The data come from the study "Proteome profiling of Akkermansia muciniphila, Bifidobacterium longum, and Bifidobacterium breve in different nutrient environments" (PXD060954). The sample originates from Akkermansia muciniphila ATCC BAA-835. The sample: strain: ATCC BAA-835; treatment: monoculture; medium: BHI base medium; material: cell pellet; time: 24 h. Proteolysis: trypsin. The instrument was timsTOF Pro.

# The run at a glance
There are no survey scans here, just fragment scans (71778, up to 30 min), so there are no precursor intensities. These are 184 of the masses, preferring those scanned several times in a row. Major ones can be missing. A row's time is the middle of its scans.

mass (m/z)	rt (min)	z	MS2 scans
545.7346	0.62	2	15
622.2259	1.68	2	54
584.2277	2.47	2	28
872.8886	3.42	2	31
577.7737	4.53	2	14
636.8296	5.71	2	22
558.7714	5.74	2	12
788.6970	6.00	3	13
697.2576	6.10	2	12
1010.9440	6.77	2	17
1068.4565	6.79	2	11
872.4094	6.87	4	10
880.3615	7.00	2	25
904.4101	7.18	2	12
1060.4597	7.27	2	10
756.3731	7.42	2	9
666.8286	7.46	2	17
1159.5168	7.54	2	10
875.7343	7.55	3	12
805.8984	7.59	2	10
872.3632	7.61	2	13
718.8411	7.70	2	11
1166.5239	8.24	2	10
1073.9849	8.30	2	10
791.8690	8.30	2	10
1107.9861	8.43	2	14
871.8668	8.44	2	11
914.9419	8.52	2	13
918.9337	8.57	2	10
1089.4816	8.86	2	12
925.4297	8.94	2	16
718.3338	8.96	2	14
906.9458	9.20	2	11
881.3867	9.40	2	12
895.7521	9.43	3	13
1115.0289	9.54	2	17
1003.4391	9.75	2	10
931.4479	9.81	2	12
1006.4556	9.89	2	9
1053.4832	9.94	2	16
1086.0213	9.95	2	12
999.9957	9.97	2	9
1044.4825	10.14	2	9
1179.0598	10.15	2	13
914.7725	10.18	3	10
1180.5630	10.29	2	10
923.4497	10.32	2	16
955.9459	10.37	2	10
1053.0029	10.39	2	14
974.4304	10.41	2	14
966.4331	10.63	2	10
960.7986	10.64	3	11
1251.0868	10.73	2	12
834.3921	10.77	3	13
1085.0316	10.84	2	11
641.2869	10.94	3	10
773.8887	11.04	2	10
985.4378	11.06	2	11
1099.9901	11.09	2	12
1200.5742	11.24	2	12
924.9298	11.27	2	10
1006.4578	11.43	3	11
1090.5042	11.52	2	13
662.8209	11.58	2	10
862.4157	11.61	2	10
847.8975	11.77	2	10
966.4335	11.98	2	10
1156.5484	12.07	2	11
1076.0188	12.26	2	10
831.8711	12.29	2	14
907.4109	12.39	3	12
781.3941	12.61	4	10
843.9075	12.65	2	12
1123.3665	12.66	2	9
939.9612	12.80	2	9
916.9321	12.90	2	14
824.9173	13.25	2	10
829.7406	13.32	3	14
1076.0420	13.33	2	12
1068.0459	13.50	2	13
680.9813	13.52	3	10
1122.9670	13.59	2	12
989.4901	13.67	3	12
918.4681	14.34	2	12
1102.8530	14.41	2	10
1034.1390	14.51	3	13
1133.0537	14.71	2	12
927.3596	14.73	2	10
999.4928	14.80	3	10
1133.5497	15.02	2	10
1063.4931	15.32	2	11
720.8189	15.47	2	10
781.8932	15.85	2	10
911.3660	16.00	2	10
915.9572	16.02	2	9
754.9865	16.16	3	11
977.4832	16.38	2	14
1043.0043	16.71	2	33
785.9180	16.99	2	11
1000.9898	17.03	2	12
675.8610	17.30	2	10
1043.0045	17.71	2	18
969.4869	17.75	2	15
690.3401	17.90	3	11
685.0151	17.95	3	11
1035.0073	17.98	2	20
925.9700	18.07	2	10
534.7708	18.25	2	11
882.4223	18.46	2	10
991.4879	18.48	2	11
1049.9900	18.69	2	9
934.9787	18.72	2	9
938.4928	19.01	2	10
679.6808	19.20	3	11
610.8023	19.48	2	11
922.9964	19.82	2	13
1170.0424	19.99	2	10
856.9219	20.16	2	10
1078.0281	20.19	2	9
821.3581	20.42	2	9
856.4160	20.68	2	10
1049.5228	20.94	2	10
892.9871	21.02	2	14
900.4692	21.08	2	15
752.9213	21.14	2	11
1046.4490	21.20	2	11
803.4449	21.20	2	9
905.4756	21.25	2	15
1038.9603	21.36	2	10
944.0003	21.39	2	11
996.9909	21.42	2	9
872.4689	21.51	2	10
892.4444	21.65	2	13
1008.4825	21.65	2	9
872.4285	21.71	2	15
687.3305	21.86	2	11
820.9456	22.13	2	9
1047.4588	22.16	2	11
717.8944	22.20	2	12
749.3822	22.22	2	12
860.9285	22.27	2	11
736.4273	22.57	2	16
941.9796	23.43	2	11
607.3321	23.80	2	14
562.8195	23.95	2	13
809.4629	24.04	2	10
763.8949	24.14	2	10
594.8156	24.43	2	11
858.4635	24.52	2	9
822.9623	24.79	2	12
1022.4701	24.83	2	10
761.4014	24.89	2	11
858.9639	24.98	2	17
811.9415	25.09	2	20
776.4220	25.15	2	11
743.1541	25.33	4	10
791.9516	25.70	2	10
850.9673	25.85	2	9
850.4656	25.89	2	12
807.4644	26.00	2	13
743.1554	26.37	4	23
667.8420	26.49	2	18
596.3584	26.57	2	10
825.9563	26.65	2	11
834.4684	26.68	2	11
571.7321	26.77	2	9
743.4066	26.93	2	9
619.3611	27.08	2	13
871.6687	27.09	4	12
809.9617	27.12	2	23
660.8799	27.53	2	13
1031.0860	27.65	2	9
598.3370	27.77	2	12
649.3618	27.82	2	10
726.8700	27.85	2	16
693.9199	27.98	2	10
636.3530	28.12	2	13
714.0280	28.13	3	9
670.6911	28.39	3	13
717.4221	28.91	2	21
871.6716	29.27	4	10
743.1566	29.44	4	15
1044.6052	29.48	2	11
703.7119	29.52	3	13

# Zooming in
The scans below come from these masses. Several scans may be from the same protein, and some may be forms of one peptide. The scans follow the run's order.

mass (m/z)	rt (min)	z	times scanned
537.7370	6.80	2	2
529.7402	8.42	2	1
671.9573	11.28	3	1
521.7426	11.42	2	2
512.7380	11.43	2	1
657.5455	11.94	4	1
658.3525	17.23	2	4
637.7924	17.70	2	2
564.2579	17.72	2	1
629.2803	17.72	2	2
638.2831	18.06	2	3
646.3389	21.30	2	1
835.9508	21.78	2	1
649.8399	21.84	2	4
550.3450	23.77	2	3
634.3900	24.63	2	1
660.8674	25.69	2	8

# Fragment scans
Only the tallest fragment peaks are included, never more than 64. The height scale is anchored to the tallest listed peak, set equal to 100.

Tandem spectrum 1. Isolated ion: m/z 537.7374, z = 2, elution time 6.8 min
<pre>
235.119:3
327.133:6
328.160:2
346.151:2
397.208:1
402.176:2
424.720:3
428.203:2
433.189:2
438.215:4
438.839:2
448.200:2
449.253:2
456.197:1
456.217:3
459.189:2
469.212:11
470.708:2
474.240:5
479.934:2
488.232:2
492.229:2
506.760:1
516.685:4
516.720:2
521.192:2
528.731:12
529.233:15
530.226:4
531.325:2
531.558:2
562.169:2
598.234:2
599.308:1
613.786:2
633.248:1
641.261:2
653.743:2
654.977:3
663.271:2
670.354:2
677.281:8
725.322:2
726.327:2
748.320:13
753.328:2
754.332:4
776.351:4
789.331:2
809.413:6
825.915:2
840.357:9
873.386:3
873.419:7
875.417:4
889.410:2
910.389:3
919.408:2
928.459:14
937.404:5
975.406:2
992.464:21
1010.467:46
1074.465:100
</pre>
Match: HPEIM(+15.99)EM(+15.99)R
ID confidence: almost certain, 99%
Alternative assignments: none
Fragment matches: 235.12 -> b2, 346.15 -> b3-18, 433.19 -> y3-18, 469.21 -> y7^2+, 528.73 -> precursor-18^2+, 529.23 -> precursor-17^2+, 598.23 -> y4, 753.33 -> b6, 840.36 -> y6, 873.42 -> y7-64, 919.41 -> y7-18, 937.40 -> y7, 1074.47 -> precursor

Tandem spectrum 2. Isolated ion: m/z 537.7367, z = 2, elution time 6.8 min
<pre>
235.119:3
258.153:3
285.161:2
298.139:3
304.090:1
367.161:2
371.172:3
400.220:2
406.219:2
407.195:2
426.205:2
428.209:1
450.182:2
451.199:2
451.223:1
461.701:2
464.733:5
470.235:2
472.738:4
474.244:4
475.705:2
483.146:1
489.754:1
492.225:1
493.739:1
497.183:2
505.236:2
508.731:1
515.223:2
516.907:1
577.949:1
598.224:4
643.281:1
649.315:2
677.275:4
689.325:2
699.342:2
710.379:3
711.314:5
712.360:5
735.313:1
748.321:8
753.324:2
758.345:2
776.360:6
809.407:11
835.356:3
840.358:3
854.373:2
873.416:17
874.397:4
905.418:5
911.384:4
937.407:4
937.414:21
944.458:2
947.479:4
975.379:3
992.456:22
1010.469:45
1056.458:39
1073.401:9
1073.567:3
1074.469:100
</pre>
The same precursor as scan 1 and at about the same time. Recurring here: that scan's b2, b6, y4, y6 and y7.
Match: HPEIM(+15.99)EM(+15.99)R
ID confidence: highly likely, 90%
Alternative assignments: none
Fragment matches: 235.12 -> b2, 451.20 -> y3, 598.22 -> y4, 689.33 -> b6-64, 711.31 -> y5, 735.31 -> b6-18, 753.32 -> b6, 776.36 -> y6-64, 840.36 -> y6, 873.42 -> y7-64, 937.41 -> y7, 1074.47 -> precursor

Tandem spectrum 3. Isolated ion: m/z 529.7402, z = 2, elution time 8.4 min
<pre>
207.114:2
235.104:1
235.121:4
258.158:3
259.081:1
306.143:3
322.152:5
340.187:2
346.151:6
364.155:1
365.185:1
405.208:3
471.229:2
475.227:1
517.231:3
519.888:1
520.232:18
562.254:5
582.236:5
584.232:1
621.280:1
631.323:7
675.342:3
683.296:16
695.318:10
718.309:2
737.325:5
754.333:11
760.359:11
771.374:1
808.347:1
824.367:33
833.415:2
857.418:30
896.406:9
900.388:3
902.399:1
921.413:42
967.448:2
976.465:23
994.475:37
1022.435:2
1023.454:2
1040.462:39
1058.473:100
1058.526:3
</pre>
Relative to scan 2, this peptide measures about 15.99 Da lighter. Recurring here: that scan's b2. Shifted by that mass: that scan's b6 to 737.33, y4 to 582.24, y5 to 695.32, y6 to 824.37, y7 to 921.41.
Match: HPEIMEM(+15.99)R
ID confidence: almost certain, 99%
Alternative assignments: none
Fragment matches: 235.12 -> b2, 322.15 -> y2, 340.19 -> PEI internal, 346.15 -> b3-18, 364.16 -> b3, 582.24 -> y4, 631.32 -> y5-64, 695.32 -> y5, 737.33 -> b6, 760.36 -> y6-64, 824.37 -> y6, 857.42 -> y7-64, 921.41 -> y7, 1058.47 -> precursor

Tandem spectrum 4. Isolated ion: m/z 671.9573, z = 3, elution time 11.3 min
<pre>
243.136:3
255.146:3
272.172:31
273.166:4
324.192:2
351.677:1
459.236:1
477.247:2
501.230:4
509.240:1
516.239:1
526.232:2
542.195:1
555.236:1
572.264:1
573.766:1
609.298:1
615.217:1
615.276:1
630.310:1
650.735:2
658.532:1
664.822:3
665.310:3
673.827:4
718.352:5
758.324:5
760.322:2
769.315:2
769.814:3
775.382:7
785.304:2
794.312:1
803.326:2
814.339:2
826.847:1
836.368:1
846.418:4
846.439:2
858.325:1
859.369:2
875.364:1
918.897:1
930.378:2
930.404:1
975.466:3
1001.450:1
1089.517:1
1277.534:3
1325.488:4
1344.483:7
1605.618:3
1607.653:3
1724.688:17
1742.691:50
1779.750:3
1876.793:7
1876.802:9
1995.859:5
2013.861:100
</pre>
Relative to scan 3, this peptide measures about 955.38 Da heavier. Shifted by that mass: that scan's y2 to 1277.53 (y10 here), y6 to 1779.75 (y14 here), y7 to 1876.80 (y15 here).
Match: HPEIMEMRDETEEDPR
ID confidence: almost certain, 99%
Alternative assignments: none
Fragment matches: 255.15 -> y2-17, 272.17 -> y2, 459.24 -> b4-18, 477.25 -> b4, 516.24 -> y4, 769.32 -> y12^2+, 769.81 -> y12^2+ iso1, 814.34 -> b13^2+, 875.36 -> y7, 1277.53 -> y10, 1724.69 -> b14-18, 1742.69 -> b14, 1779.75 -> y14, 1876.80 -> y15, 2013.86 -> precursor
Probable second peptide in the scan: EIVAATPC(+57.02)GPDGR, 2+, precursor 671.82. Ions: 758.32 -> y7, 859.37 -> y8, 930.40 -> y9, 1001.45 -> y10

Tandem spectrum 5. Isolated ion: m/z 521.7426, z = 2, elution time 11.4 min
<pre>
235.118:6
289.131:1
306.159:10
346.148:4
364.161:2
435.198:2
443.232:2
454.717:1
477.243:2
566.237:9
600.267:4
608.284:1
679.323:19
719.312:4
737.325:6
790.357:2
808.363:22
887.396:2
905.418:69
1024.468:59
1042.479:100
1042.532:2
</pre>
Compared with scan 3, this peptide measures about 16.00 Da lighter. Recurring here: scan 3's b2, b3 and b6. Moved by the same mass: scan 3's y2 to 306.16, y4 to 566.24, y5 to 679.32, y6 to 808.36, y7 to 905.42.
Match: HPEIMEMR
ID confidence: almost certain, 99%
Alternative assignments: none
Fragment matches: 235.12 -> b2, 289.13 -> y2-17, 306.16 -> y2, 346.15 -> b3-18, 364.16 -> b3, 435.20 -> y3, 477.24 -> b4, 566.24 -> y4, 600.27 -> PEIME internal, 608.28 -> b5, 679.32 -> y5, 719.31 -> b6-18, 737.33 -> b6, 790.36 -> y6-18, 808.36 -> y6, 887.40 -> y7-18, 905.42 -> y7, 1042.48 -> precursor

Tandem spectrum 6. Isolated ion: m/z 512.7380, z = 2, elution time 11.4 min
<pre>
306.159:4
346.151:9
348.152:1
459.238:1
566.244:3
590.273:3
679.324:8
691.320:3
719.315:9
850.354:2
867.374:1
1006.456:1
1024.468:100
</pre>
Compared with scan 5, the neutral mass is about 18.01 Da lighter. Shared peaks include that scan's y2, y4 and y5. Moved by the same mass: that scan's b3 to 346.15, b4 to 459.24, b5 to 590.27, b6 to 719.32.
Match: HPE(-18.01)IMEMR
ID confidence: highly likely, 85%
Alternative assignments: none
Fragment matches: 306.16 -> y2, 346.15 -> b3, 459.24 -> b4, 566.24 -> y4, 590.27 -> b5, 679.32 -> y5, 691.32 -> a6, 719.32 -> b6, 850.35 -> b7, 1024.47 -> precursor

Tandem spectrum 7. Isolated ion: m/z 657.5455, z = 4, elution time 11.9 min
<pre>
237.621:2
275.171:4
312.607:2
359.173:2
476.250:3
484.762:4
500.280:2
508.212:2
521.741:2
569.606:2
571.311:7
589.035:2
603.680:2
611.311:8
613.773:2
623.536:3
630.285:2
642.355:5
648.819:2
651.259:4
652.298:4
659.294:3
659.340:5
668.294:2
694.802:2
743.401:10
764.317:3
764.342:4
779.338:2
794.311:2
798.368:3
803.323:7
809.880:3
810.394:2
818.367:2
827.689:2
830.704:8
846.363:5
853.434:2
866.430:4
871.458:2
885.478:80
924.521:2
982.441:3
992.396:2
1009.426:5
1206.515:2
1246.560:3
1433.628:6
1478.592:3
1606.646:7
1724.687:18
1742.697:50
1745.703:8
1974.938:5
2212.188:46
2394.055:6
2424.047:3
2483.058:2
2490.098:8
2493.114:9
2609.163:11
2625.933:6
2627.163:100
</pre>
Match: unassigned

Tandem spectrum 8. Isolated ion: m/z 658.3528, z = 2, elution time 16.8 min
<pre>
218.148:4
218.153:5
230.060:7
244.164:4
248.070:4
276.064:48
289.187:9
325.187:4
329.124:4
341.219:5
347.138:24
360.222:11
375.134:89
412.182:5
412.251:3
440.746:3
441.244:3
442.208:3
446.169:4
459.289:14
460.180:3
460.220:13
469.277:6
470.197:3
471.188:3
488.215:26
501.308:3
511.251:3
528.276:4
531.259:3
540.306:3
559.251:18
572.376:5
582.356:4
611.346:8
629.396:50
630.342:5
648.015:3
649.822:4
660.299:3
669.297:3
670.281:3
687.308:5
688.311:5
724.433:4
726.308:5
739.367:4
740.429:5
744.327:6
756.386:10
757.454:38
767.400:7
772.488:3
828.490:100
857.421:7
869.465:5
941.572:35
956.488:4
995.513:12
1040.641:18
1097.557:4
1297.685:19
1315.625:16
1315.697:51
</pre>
Match: C(+57.02)DVIAQGIVAAAK
ID confidence: almost certain, 99%
Alternative assignments: none
Fragment matches: 218.15 -> y2, 248.07 -> a2, 276.06 -> b2, 289.19 -> y3, 341.22 -> GIVA internal, 347.14 -> a3, 360.22 -> y4, 375.13 -> b3, 412.25 -> VIAQ internal, 459.29 -> y5, 460.22 -> a4, 488.22 -> b4, 531.26 -> a5, 559.25 -> b5, 572.38 -> y6, 629.40 -> y7, 669.30 -> b6-18, 670.28 -> b6-17, 687.31 -> b6, 740.43 -> y8-17, 744.33 -> b7, 757.45 -> y8, 828.49 -> y9, 857.42 -> b8, 941.57 -> y10, 956.49 -> b9, 1040.64 -> y11, 1315.70 -> precursor

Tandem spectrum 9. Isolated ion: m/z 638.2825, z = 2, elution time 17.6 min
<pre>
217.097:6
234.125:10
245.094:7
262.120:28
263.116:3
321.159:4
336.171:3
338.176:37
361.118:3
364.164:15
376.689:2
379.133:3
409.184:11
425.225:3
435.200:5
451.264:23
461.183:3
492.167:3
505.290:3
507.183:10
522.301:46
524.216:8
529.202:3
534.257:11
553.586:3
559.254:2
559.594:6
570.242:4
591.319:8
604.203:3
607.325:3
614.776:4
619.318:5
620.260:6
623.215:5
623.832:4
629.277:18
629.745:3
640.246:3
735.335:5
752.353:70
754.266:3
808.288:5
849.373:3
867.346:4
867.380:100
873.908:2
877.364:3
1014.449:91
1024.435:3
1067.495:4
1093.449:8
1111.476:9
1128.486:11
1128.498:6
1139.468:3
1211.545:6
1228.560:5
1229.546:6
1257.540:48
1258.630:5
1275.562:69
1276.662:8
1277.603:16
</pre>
Match: FNFDDN(+0.98)ALYR
ID confidence: highly likely, 95%
Alternative assignments: none
Fragment matches: 234.13 -> a2, 245.09 -> b2-17, 262.12 -> b2, 321.16 -> y2-17, 338.18 -> y2, 376.69 -> y6^2+, 409.18 -> b3, 451.26 -> y3, 492.17 -> NFDD internal, 507.18 -> b4-17, 522.30 -> y4, 524.22 -> b4, 629.28 -> precursor-18^2+, 735.34 -> y6-17, 752.35 -> y6, 754.27 -> b6, 808.29 -> b7-17, 849.37 -> y7-18, 867.38 -> y7, 1014.45 -> y8, 1111.48 -> y9-17, 1128.50 -> y9, 1275.56 -> precursor

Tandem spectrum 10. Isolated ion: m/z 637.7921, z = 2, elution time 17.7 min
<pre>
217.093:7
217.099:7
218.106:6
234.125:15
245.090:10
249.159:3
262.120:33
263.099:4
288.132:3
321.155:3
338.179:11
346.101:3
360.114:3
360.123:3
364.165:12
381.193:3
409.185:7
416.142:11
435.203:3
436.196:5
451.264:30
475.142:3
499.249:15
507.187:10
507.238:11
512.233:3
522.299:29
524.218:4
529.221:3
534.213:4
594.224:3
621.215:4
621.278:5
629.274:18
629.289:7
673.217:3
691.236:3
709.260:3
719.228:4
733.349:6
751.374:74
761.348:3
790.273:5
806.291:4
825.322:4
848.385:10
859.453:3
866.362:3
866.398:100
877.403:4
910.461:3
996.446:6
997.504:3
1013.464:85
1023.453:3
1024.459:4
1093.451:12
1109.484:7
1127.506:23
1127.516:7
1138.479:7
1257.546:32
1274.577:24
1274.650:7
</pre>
Compared with scan 9, the neutral mass is about 0.98 Da lighter. Recurring here: scan 9's b2, b3, b4, y2, y3 and y4. Shifted by that mass: scan 9's y6 to 751.37, y7 to 866.40, y8 to 1013.46, y9 to 1127.52.
Match: FNFDDNALYR
ID confidence: almost certain, 99%
Alternative assignments: none
Fragment matches: 234.13 -> a2, 245.09 -> b2-17, 262.12 -> b2, 263.10 -> FD internal, 321.16 -> y2-17, 338.18 -> y2, 381.19 -> a3, 409.19 -> b3, 416.14 -> DDNA internal, 451.26 -> y3, 507.19 -> b4-17, 507.24 -> y8^2+, 522.30 -> y4, 524.22 -> b4, 629.27 -> precursor-17^2+, 733.35 -> y6-18, 751.37 -> y6, 848.39 -> y7-18, 866.40 -> y7, 996.45 -> y8-17, 1013.46 -> y8, 1109.48 -> y9-18, 1127.52 -> y9, 1274.58 -> precursor

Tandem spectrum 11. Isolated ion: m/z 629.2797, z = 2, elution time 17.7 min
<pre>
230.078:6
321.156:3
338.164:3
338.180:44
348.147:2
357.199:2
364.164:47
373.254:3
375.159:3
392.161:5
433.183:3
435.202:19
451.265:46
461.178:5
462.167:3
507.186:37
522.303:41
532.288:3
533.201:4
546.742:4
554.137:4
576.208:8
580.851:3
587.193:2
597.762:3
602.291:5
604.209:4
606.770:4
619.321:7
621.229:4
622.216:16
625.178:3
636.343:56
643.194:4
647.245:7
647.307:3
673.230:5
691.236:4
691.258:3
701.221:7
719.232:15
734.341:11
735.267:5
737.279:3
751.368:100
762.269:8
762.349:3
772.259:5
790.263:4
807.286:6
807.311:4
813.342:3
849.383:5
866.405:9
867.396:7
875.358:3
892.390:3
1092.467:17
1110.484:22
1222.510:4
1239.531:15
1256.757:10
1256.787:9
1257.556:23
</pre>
Against scan 10, the neutral mass is about 17.02 Da lighter. The peaks in common include that scan's y2, y3, y4, y6 and y7. Moved by the same mass: scan 10's b3 to 392.16, b4 to 507.19, y9 to 1110.48.
Match: FN(-17.03)FDDNALYR
ID confidence: more likely than not, 70%
Alternative assignments: none
Fragment matches: 230.08 -> DN internal, 321.16 -> y2-17, 338.18 -> y2, 364.16 -> a3, 392.16 -> b3, 451.27 -> y3, 507.19 -> b4, 522.30 -> y4, 546.74 -> y9-18^2+, 604.21 -> b5-18, 619.32 -> y5-17, 622.22 -> b5, 636.34 -> y5, 719.23 -> b6-17, 734.34 -> y6-17, 751.37 -> y6, 790.26 -> b7-17, 807.29 -> b7, 849.38 -> y7-17, 866.41 -> y7, 1092.47 -> y9-18, 1110.48 -> y9, 1257.56 -> precursor

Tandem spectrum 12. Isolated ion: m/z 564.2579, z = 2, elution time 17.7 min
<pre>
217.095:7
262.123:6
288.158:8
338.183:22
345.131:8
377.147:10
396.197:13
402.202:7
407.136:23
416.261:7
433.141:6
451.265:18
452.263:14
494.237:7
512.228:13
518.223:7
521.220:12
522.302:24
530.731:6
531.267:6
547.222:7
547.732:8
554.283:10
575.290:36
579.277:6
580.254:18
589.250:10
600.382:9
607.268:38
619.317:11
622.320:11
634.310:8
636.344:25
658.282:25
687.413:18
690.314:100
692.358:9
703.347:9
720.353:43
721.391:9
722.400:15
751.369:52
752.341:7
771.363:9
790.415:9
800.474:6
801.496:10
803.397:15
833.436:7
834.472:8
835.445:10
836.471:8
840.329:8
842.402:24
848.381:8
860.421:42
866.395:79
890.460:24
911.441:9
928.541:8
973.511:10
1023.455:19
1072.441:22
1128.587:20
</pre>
Relative to scan 10, the neutral mass is about 147.07 Da lighter. The peaks in common include that scan's y2, y3, y4, y6 and y7. Shifted by that mass: that scan's b3 to 262.12 (b2 here), b4 to 377.15 (b3 here).
Match: NFDDNALYR
ID confidence: almost certain, 99%
Alternative assignments: none
Fragment matches: 262.12 -> b2, 338.18 -> y2, 377.15 -> b3, 451.27 -> y3, 522.30 -> y4, 619.32 -> y5-17, 636.34 -> y5, 751.37 -> y6, 848.38 -> y7-18, 866.40 -> y7

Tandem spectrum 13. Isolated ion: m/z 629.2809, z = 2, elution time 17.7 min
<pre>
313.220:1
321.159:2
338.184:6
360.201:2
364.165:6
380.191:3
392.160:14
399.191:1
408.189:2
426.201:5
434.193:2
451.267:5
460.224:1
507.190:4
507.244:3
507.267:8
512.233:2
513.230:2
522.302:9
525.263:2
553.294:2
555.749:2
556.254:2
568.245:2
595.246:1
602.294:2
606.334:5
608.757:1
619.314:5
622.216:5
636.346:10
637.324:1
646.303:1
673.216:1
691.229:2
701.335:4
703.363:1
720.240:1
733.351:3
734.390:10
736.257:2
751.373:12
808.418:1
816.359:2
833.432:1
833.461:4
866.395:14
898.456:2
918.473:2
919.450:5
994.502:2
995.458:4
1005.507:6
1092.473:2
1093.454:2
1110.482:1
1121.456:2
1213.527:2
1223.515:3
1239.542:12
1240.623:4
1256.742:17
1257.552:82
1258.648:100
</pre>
Compared with scan 10, this peptide measures about 17.02 Da lighter. The peaks in common include scan 10's y2, y3, y4, y6, y7 and y8^2+. Moved by the same mass: that scan's b3 to 392.16, b4 to 507.19, y9 to 1110.48.
Match: FN(-17.03)FDDNALYR
ID confidence: more likely than not, 75%
Alternative assignments: none
Fragment matches: 321.16 -> y2-17, 338.18 -> y2, 364.17 -> a3, 392.16 -> b3, 451.27 -> y3, 507.19 -> b4, 507.24 -> y8^2+, 522.30 -> y4, 555.75 -> y9^2+, 556.25 -> y9^2+ iso1, 619.31 -> y5-17, 622.22 -> b5, 636.35 -> y5, 733.35 -> y6-18, 736.26 -> b6, 751.37 -> y6, 866.40 -> y7, 995.46 -> y8-18, 1092.47 -> y9-18, 1093.45 -> y9-17, 1110.48 -> y9, 1257.55 -> precursor

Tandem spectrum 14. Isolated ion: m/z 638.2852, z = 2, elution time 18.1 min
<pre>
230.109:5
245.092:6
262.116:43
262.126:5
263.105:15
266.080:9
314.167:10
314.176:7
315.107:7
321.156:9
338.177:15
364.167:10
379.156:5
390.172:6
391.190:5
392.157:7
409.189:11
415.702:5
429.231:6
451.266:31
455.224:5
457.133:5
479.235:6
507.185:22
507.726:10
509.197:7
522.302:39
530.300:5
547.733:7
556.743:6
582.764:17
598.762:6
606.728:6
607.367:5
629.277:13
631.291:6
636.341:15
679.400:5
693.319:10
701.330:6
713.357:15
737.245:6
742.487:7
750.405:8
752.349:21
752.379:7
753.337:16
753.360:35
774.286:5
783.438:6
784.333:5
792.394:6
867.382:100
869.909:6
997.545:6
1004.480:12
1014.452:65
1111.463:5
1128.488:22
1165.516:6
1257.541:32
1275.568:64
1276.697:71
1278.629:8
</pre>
Same precursor as scan 9 and at about the same time. Recurring here: that scan's b3, y2, y3, y4, y6, y7, y8 and y9.
Match: FNFDDN(+0.98)ALYR
ID confidence: more likely than not, 65%
Alternative assignments: none
Fragment matches: 245.09 -> b2-17, 262.12 -> b2, 321.16 -> y2-17, 338.18 -> y2, 392.16 -> b3-17, 409.19 -> b3, 451.27 -> y3, 507.19 -> b4-17, 507.73 -> y8^2+, 522.30 -> y4, 629.28 -> precursor-18^2+, 737.25 -> b6-17, 752.35 -> y6, 867.38 -> y7, 1014.45 -> y8, 1111.46 -> y9-17, 1128.49 -> y9

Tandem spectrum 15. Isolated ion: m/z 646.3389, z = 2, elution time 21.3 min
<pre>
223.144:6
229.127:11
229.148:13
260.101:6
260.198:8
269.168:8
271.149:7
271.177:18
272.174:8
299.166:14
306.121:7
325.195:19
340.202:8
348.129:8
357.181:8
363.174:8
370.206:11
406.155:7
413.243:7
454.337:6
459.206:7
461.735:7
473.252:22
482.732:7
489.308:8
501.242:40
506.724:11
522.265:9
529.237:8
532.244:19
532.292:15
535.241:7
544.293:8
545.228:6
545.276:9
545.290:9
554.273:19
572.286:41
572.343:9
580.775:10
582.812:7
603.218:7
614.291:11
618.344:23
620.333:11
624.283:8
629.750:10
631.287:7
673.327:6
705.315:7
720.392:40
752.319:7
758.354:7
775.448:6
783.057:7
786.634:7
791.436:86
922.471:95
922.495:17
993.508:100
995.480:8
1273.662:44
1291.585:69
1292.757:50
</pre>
Match: GAGLAMATMDIIK
ID confidence: almost certain, 99%
Alternative assignments: none
Fragment matches: 260.20 -> y2, 271.18 -> a4, 299.17 -> b4, 370.21 -> b5, 461.74 -> y8^2+, 473.25 -> a6, 501.24 -> b6, 545.29 -> y10-17^2+, 554.27 -> b7-18, 572.29 -> b7, 673.33 -> b8, 720.39 -> y6, 791.44 -> y7, 922.47 -> y8, 993.51 -> y9

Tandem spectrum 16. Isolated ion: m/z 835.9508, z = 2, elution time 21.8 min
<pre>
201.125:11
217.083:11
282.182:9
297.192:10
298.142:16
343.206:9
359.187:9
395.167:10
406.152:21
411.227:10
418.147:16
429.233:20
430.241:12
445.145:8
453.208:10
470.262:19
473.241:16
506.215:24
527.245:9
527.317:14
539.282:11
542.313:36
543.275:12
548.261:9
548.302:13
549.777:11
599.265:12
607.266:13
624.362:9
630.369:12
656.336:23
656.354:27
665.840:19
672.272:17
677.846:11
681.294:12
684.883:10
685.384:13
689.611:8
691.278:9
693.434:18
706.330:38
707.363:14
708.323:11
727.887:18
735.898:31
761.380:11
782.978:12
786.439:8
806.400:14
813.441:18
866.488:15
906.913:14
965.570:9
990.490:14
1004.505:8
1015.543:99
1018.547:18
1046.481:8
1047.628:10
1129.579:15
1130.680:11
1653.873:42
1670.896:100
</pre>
Match: SLVEINPLVVTTDDR
ID confidence: almost certain, 99%
Alternative assignments: none
Fragment matches: 201.13 -> b2, 282.18 -> b3-18, 411.23 -> b4-18, 429.23 -> b4, 506.22 -> y4, 542.31 -> b5, 607.27 -> y5, 656.35 -> b6, 677.85 -> y12-17^2+, 706.33 -> y6, 735.90 -> y13^2+, 866.49 -> b8, 965.57 -> b9, 1015.54 -> y9, 1047.63 -> b10-17, 1129.58 -> y10, 1670.90 -> precursor

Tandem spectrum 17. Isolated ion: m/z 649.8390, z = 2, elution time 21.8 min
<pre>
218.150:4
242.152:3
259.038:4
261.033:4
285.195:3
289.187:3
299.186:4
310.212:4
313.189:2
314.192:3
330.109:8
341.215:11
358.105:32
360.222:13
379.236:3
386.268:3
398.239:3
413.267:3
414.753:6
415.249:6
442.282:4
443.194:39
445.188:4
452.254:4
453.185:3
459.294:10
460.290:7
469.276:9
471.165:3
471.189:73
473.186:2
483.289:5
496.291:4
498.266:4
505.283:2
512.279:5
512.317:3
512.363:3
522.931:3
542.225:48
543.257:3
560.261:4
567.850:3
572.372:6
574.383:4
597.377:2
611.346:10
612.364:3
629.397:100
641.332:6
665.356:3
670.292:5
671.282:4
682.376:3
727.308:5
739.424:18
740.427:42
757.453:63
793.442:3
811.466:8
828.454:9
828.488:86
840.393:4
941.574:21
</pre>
Against scan 8, this peptide measures about 17.03 Da lighter. Recurring here: scan 8's y3, y4, y5, y6, y7, y8, y9 and y10. Shifted by that mass: that scan's b2 to 259.04, b3 to 358.11, b4 to 471.19, b5 to 542.23, b6 to 670.29.
Match: C(+39.99)DVIAQGIVAAAK
ID confidence: more likely than not, 75%
Alternative assignments: none
Fragment matches: 218.15 -> y2, 242.15 -> VAA internal, 259.04 -> b2, 289.19 -> y3, 313.19 -> IAQ internal, 330.11 -> a3, 341.22 -> GIVA internal, 358.11 -> b3, 360.22 -> y4, 379.24 -> y8^2+, 398.24 -> QGIV internal, 414.75 -> y9^2+, 443.19 -> a4, 453.19 -> b4-18, 459.29 -> y5, 471.19 -> b4, 512.32 -> y11-17^2+, 542.23 -> b5, 572.37 -> y6, 612.36 -> y7-17, 629.40 -> y7, 641.33 -> precursor-17^2+, 670.29 -> b6, 727.31 -> b7, 740.43 -> y8-17, 757.45 -> y8, 811.47 -> y9-17, 828.49 -> y9, 840.39 -> b8, 941.57 -> y10

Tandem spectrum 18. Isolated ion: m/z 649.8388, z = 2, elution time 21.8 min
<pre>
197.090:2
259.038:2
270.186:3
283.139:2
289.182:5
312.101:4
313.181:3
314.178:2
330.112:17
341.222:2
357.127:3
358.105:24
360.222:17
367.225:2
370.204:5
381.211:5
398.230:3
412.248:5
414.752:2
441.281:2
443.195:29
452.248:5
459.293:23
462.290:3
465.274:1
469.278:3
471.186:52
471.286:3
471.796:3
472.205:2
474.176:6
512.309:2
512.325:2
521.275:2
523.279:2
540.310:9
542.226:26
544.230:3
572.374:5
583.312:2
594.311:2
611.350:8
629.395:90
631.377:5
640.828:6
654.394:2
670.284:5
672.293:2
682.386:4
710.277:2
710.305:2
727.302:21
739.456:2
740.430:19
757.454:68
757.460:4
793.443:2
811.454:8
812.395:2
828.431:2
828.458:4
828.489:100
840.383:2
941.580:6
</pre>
Against scan 8, the neutral mass is about 17.03 Da lighter. The peaks in common include that scan's y3, y4, y5, y6, y7, y8, y9 and y10. Shifted by that mass: that scan's b2 to 259.04, b3 to 358.11, b4 to 471.19, b5 to 542.23, b6 to 670.28.
Match: C(+39.99)DVIAQGIVAAAK
ID confidence: more likely than not, 75%
Alternative assignments: none
Fragment matches: 259.04 -> b2, 289.18 -> y3, 330.11 -> a3, 358.11 -> b3, 360.22 -> y4, 370.20 -> IAQG internal, 414.75 -> y9^2+, 443.20 -> a4, 459.29 -> y5, 471.19 -> b4, 471.29 -> y10^2+, 512.31 -> y11-17^2+, 542.23 -> b5, 572.37 -> y6, 629.40 -> y7, 640.83 -> precursor-18^2+, 670.28 -> b6, 710.28 -> b7-17, 727.30 -> b7, 740.43 -> y8-17, 757.45 -> y8, 811.45 -> y9-17, 812.40 -> a8, 828.49 -> y9, 840.38 -> b8, 941.58 -> y10

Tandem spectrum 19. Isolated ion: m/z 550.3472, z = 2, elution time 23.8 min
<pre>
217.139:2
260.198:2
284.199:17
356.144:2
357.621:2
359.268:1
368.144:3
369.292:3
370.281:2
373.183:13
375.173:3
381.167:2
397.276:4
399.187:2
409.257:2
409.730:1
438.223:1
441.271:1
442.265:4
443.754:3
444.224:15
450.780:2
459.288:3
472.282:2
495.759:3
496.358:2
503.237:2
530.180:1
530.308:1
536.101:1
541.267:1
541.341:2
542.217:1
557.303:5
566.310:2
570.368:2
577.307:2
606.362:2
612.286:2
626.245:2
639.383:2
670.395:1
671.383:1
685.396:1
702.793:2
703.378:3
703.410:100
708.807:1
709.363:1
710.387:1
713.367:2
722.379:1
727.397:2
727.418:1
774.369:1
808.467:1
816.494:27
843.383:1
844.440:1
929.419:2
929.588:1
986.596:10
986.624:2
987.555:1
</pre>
Match: LGILPFQALK
ID confidence: almost certain, 99%
Alternative assignments: none
Fragment matches: 260.20 -> y2, 284.20 -> b3, 373.18 -> PFQ internal, 397.28 -> b4, 442.27 -> y4-17, 444.22 -> PFQA internal, 459.29 -> y4, 541.34 -> precursor-18^2+, 557.30 -> PFQAL internal, 606.36 -> y5, 703.41 -> y6, 816.49 -> y7, 929.59 -> y8, 986.60 -> y9

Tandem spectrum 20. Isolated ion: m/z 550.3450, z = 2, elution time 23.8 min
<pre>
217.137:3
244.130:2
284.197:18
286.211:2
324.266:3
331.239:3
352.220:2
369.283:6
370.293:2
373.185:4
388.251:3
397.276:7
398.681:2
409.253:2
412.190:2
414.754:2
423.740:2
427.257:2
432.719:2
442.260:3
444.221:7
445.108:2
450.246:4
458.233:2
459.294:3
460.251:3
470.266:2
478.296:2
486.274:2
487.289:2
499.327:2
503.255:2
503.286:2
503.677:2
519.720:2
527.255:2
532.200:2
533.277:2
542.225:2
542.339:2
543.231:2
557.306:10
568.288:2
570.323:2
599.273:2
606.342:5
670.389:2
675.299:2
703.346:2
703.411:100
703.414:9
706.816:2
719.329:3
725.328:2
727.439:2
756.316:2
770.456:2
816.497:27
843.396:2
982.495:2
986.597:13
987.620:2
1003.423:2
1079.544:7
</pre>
The same precursor as scan 19 and at about the same time. Recurring here: scan 19's b3, b4, y4, y6, y7 and y9.
Match: LGILPFQALK
ID confidence: almost certain, 98%
Alternative assignments: none
Fragment matches: 284.20 -> b3, 331.24 -> y3, 369.28 -> a4, 373.19 -> PFQ internal, 397.28 -> b4, 442.26 -> y4-17, 444.22 -> PFQA internal, 459.29 -> y4, 486.27 -> LPFQ internal, 557.31 -> PFQAL internal, 703.41 -> y6, 816.50 -> y7, 986.60 -> y9

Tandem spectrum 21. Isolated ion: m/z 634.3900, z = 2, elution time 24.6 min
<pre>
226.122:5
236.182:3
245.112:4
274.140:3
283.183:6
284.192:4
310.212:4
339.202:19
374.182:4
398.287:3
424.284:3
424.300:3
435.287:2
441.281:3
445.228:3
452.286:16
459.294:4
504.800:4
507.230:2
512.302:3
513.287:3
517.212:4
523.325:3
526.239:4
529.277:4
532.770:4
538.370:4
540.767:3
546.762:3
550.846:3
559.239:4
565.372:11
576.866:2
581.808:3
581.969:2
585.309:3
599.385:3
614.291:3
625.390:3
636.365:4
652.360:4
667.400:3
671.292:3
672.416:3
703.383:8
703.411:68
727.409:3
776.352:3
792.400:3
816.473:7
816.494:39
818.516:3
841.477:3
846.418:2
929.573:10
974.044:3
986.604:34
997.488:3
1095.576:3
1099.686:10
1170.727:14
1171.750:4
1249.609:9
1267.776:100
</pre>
Compared with scan 19, the neutral mass is about 168.09 Da heavier. Shared peaks include scan 19's y4, y6, y7, y8 and y9. Shifted by that mass: that scan's b3 to 452.29 (b5 here), b4 to 565.37 (b6 here).
Match: PALGILPFQALK
ID confidence: almost certain, 99%
Alternative assignments: none
Fragment matches: 339.20 -> b4, 441.28 -> y4-18, 452.29 -> b5, 459.29 -> y4, 565.37 -> b6, 625.39 -> precursor-18^2+, 703.41 -> y6, 816.49 -> y7, 929.57 -> y8, 986.60 -> y9, 1099.69 -> y10, 1170.73 -> y11, 1267.78 -> precursor

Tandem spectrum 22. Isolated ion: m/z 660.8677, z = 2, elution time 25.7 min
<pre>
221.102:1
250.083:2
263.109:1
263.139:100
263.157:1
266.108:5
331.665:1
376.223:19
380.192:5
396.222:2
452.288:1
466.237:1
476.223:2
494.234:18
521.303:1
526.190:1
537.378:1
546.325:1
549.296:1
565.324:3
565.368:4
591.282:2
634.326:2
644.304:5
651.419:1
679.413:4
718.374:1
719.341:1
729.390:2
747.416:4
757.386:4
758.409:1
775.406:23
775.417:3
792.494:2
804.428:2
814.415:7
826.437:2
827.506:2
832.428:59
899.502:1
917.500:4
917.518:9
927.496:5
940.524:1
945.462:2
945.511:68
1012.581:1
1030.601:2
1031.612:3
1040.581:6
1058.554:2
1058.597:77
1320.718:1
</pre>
Match: EHINPALGILPF
ID confidence: almost certain, 99%
Alternative assignments: none
Fragment matches: 263.14 -> y2, 331.67 -> b6^2+, 376.22 -> y3, 380.19 -> b3, 396.22 -> INPA internal, 452.29 -> PALGI internal, 466.24 -> a4, 476.22 -> b4-18, 494.23 -> b4, 546.33 -> y5, 565.37 -> PALGIL internal, 591.28 -> b5, 747.42 -> a7, 775.41 -> b7, 804.43 -> a8, 814.42 -> b8-18, 827.51 -> y8, 832.43 -> b8, 917.52 -> a9, 927.50 -> b9-18, 945.51 -> b9, 1030.60 -> a10, 1040.58 -> b10-18, 1058.60 -> b10, 1320.72 -> precursor

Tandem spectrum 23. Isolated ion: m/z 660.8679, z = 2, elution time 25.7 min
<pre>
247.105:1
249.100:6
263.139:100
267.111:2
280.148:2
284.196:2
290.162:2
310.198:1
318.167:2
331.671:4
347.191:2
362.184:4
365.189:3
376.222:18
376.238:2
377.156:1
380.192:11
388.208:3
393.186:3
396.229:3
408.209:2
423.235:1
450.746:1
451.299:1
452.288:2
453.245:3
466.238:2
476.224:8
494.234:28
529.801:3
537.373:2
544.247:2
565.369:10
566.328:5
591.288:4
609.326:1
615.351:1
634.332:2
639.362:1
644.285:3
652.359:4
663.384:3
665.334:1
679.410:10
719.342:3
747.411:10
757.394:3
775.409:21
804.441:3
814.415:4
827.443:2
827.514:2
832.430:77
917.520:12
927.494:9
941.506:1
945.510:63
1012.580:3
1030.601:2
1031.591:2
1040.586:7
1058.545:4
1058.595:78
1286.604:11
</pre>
Same precursor as scan 22 and at about the same time. Recurring here: scan 22's b6^2+, b7, b8, b9, b10, y2, y3 and y8.
Match: EHINPALGILPF
ID confidence: almost certain, 99%
Alternative assignments: none
Fragment matches: 249.10 -> b2-18, 263.14 -> y2, 267.11 -> b2, 284.20 -> LGI internal, 331.67 -> b6^2+, 362.18 -> b3-18, 376.22 -> y3, 380.19 -> b3, 388.21 -> b7^2+, 408.21 -> b8-17^2+, 452.29 -> PALGI internal, 466.24 -> a4, 476.22 -> b4-18, 494.23 -> b4, 529.80 -> b10^2+, 565.37 -> PALGIL internal, 591.29 -> b5, 652.36 -> precursor-17^2+, 747.41 -> a7, 757.39 -> b7-18, 775.41 -> b7, 814.42 -> b8-18, 827.51 -> y8, 832.43 -> b8, 917.52 -> a9, 927.49 -> b9-18, 945.51 -> b9, 1030.60 -> a10, 1040.59 -> b10-18, 1058.60 -> b10

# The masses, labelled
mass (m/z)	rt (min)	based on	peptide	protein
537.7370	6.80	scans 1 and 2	HPEIM(+15.99)EM(+15.99)R	sucC
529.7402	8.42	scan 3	HPEIMEM(+15.99)R	sucC
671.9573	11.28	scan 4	HPEIMEMRDETEEDPR	sucC
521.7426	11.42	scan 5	HPEIMEMR	sucC
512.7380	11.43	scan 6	HPE(-18.01)IMEMR	sucC
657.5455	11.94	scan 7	unlabelled	-
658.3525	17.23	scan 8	C(+57.02)DVIAQGIVAAAK	sucC
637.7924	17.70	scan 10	FNFDDNALYR	sucC
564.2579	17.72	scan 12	NFDDNALYR	sucC
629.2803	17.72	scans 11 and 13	FN(-17.03)FDDNALYR (uncertain)	sucC, if the peptide is right
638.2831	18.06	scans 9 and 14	FNFDDN(+0.98)ALYR	sucC
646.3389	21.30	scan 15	GAGLAMATMDIIK	sucC
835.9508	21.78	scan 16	SLVEINPLVVTTDDR	sucC
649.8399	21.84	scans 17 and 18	C(+39.99)DVIAQGIVAAAK (uncertain)	sucC, if the peptide is right
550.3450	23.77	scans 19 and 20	LGILPFQALK	sucC
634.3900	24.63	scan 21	PALGILPFQALK	sucC
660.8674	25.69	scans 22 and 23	EHINPALGILPF	sucC

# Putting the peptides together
- Scans 1, 2, 3, 4, 5, 6, 8, 9, 10, 12, 15, 16, 19, 20, 21, 22 and 23: 10 peptides of Succinate--CoA ligase [ADP-forming] subunit beta (sucC, B2UMH5). These scans cover residues 154-169, 201-215, 223-248, 272-284 and 332-344 of its 393 residues. Scans 11, 13, 14, 17 and 18 may belong here too.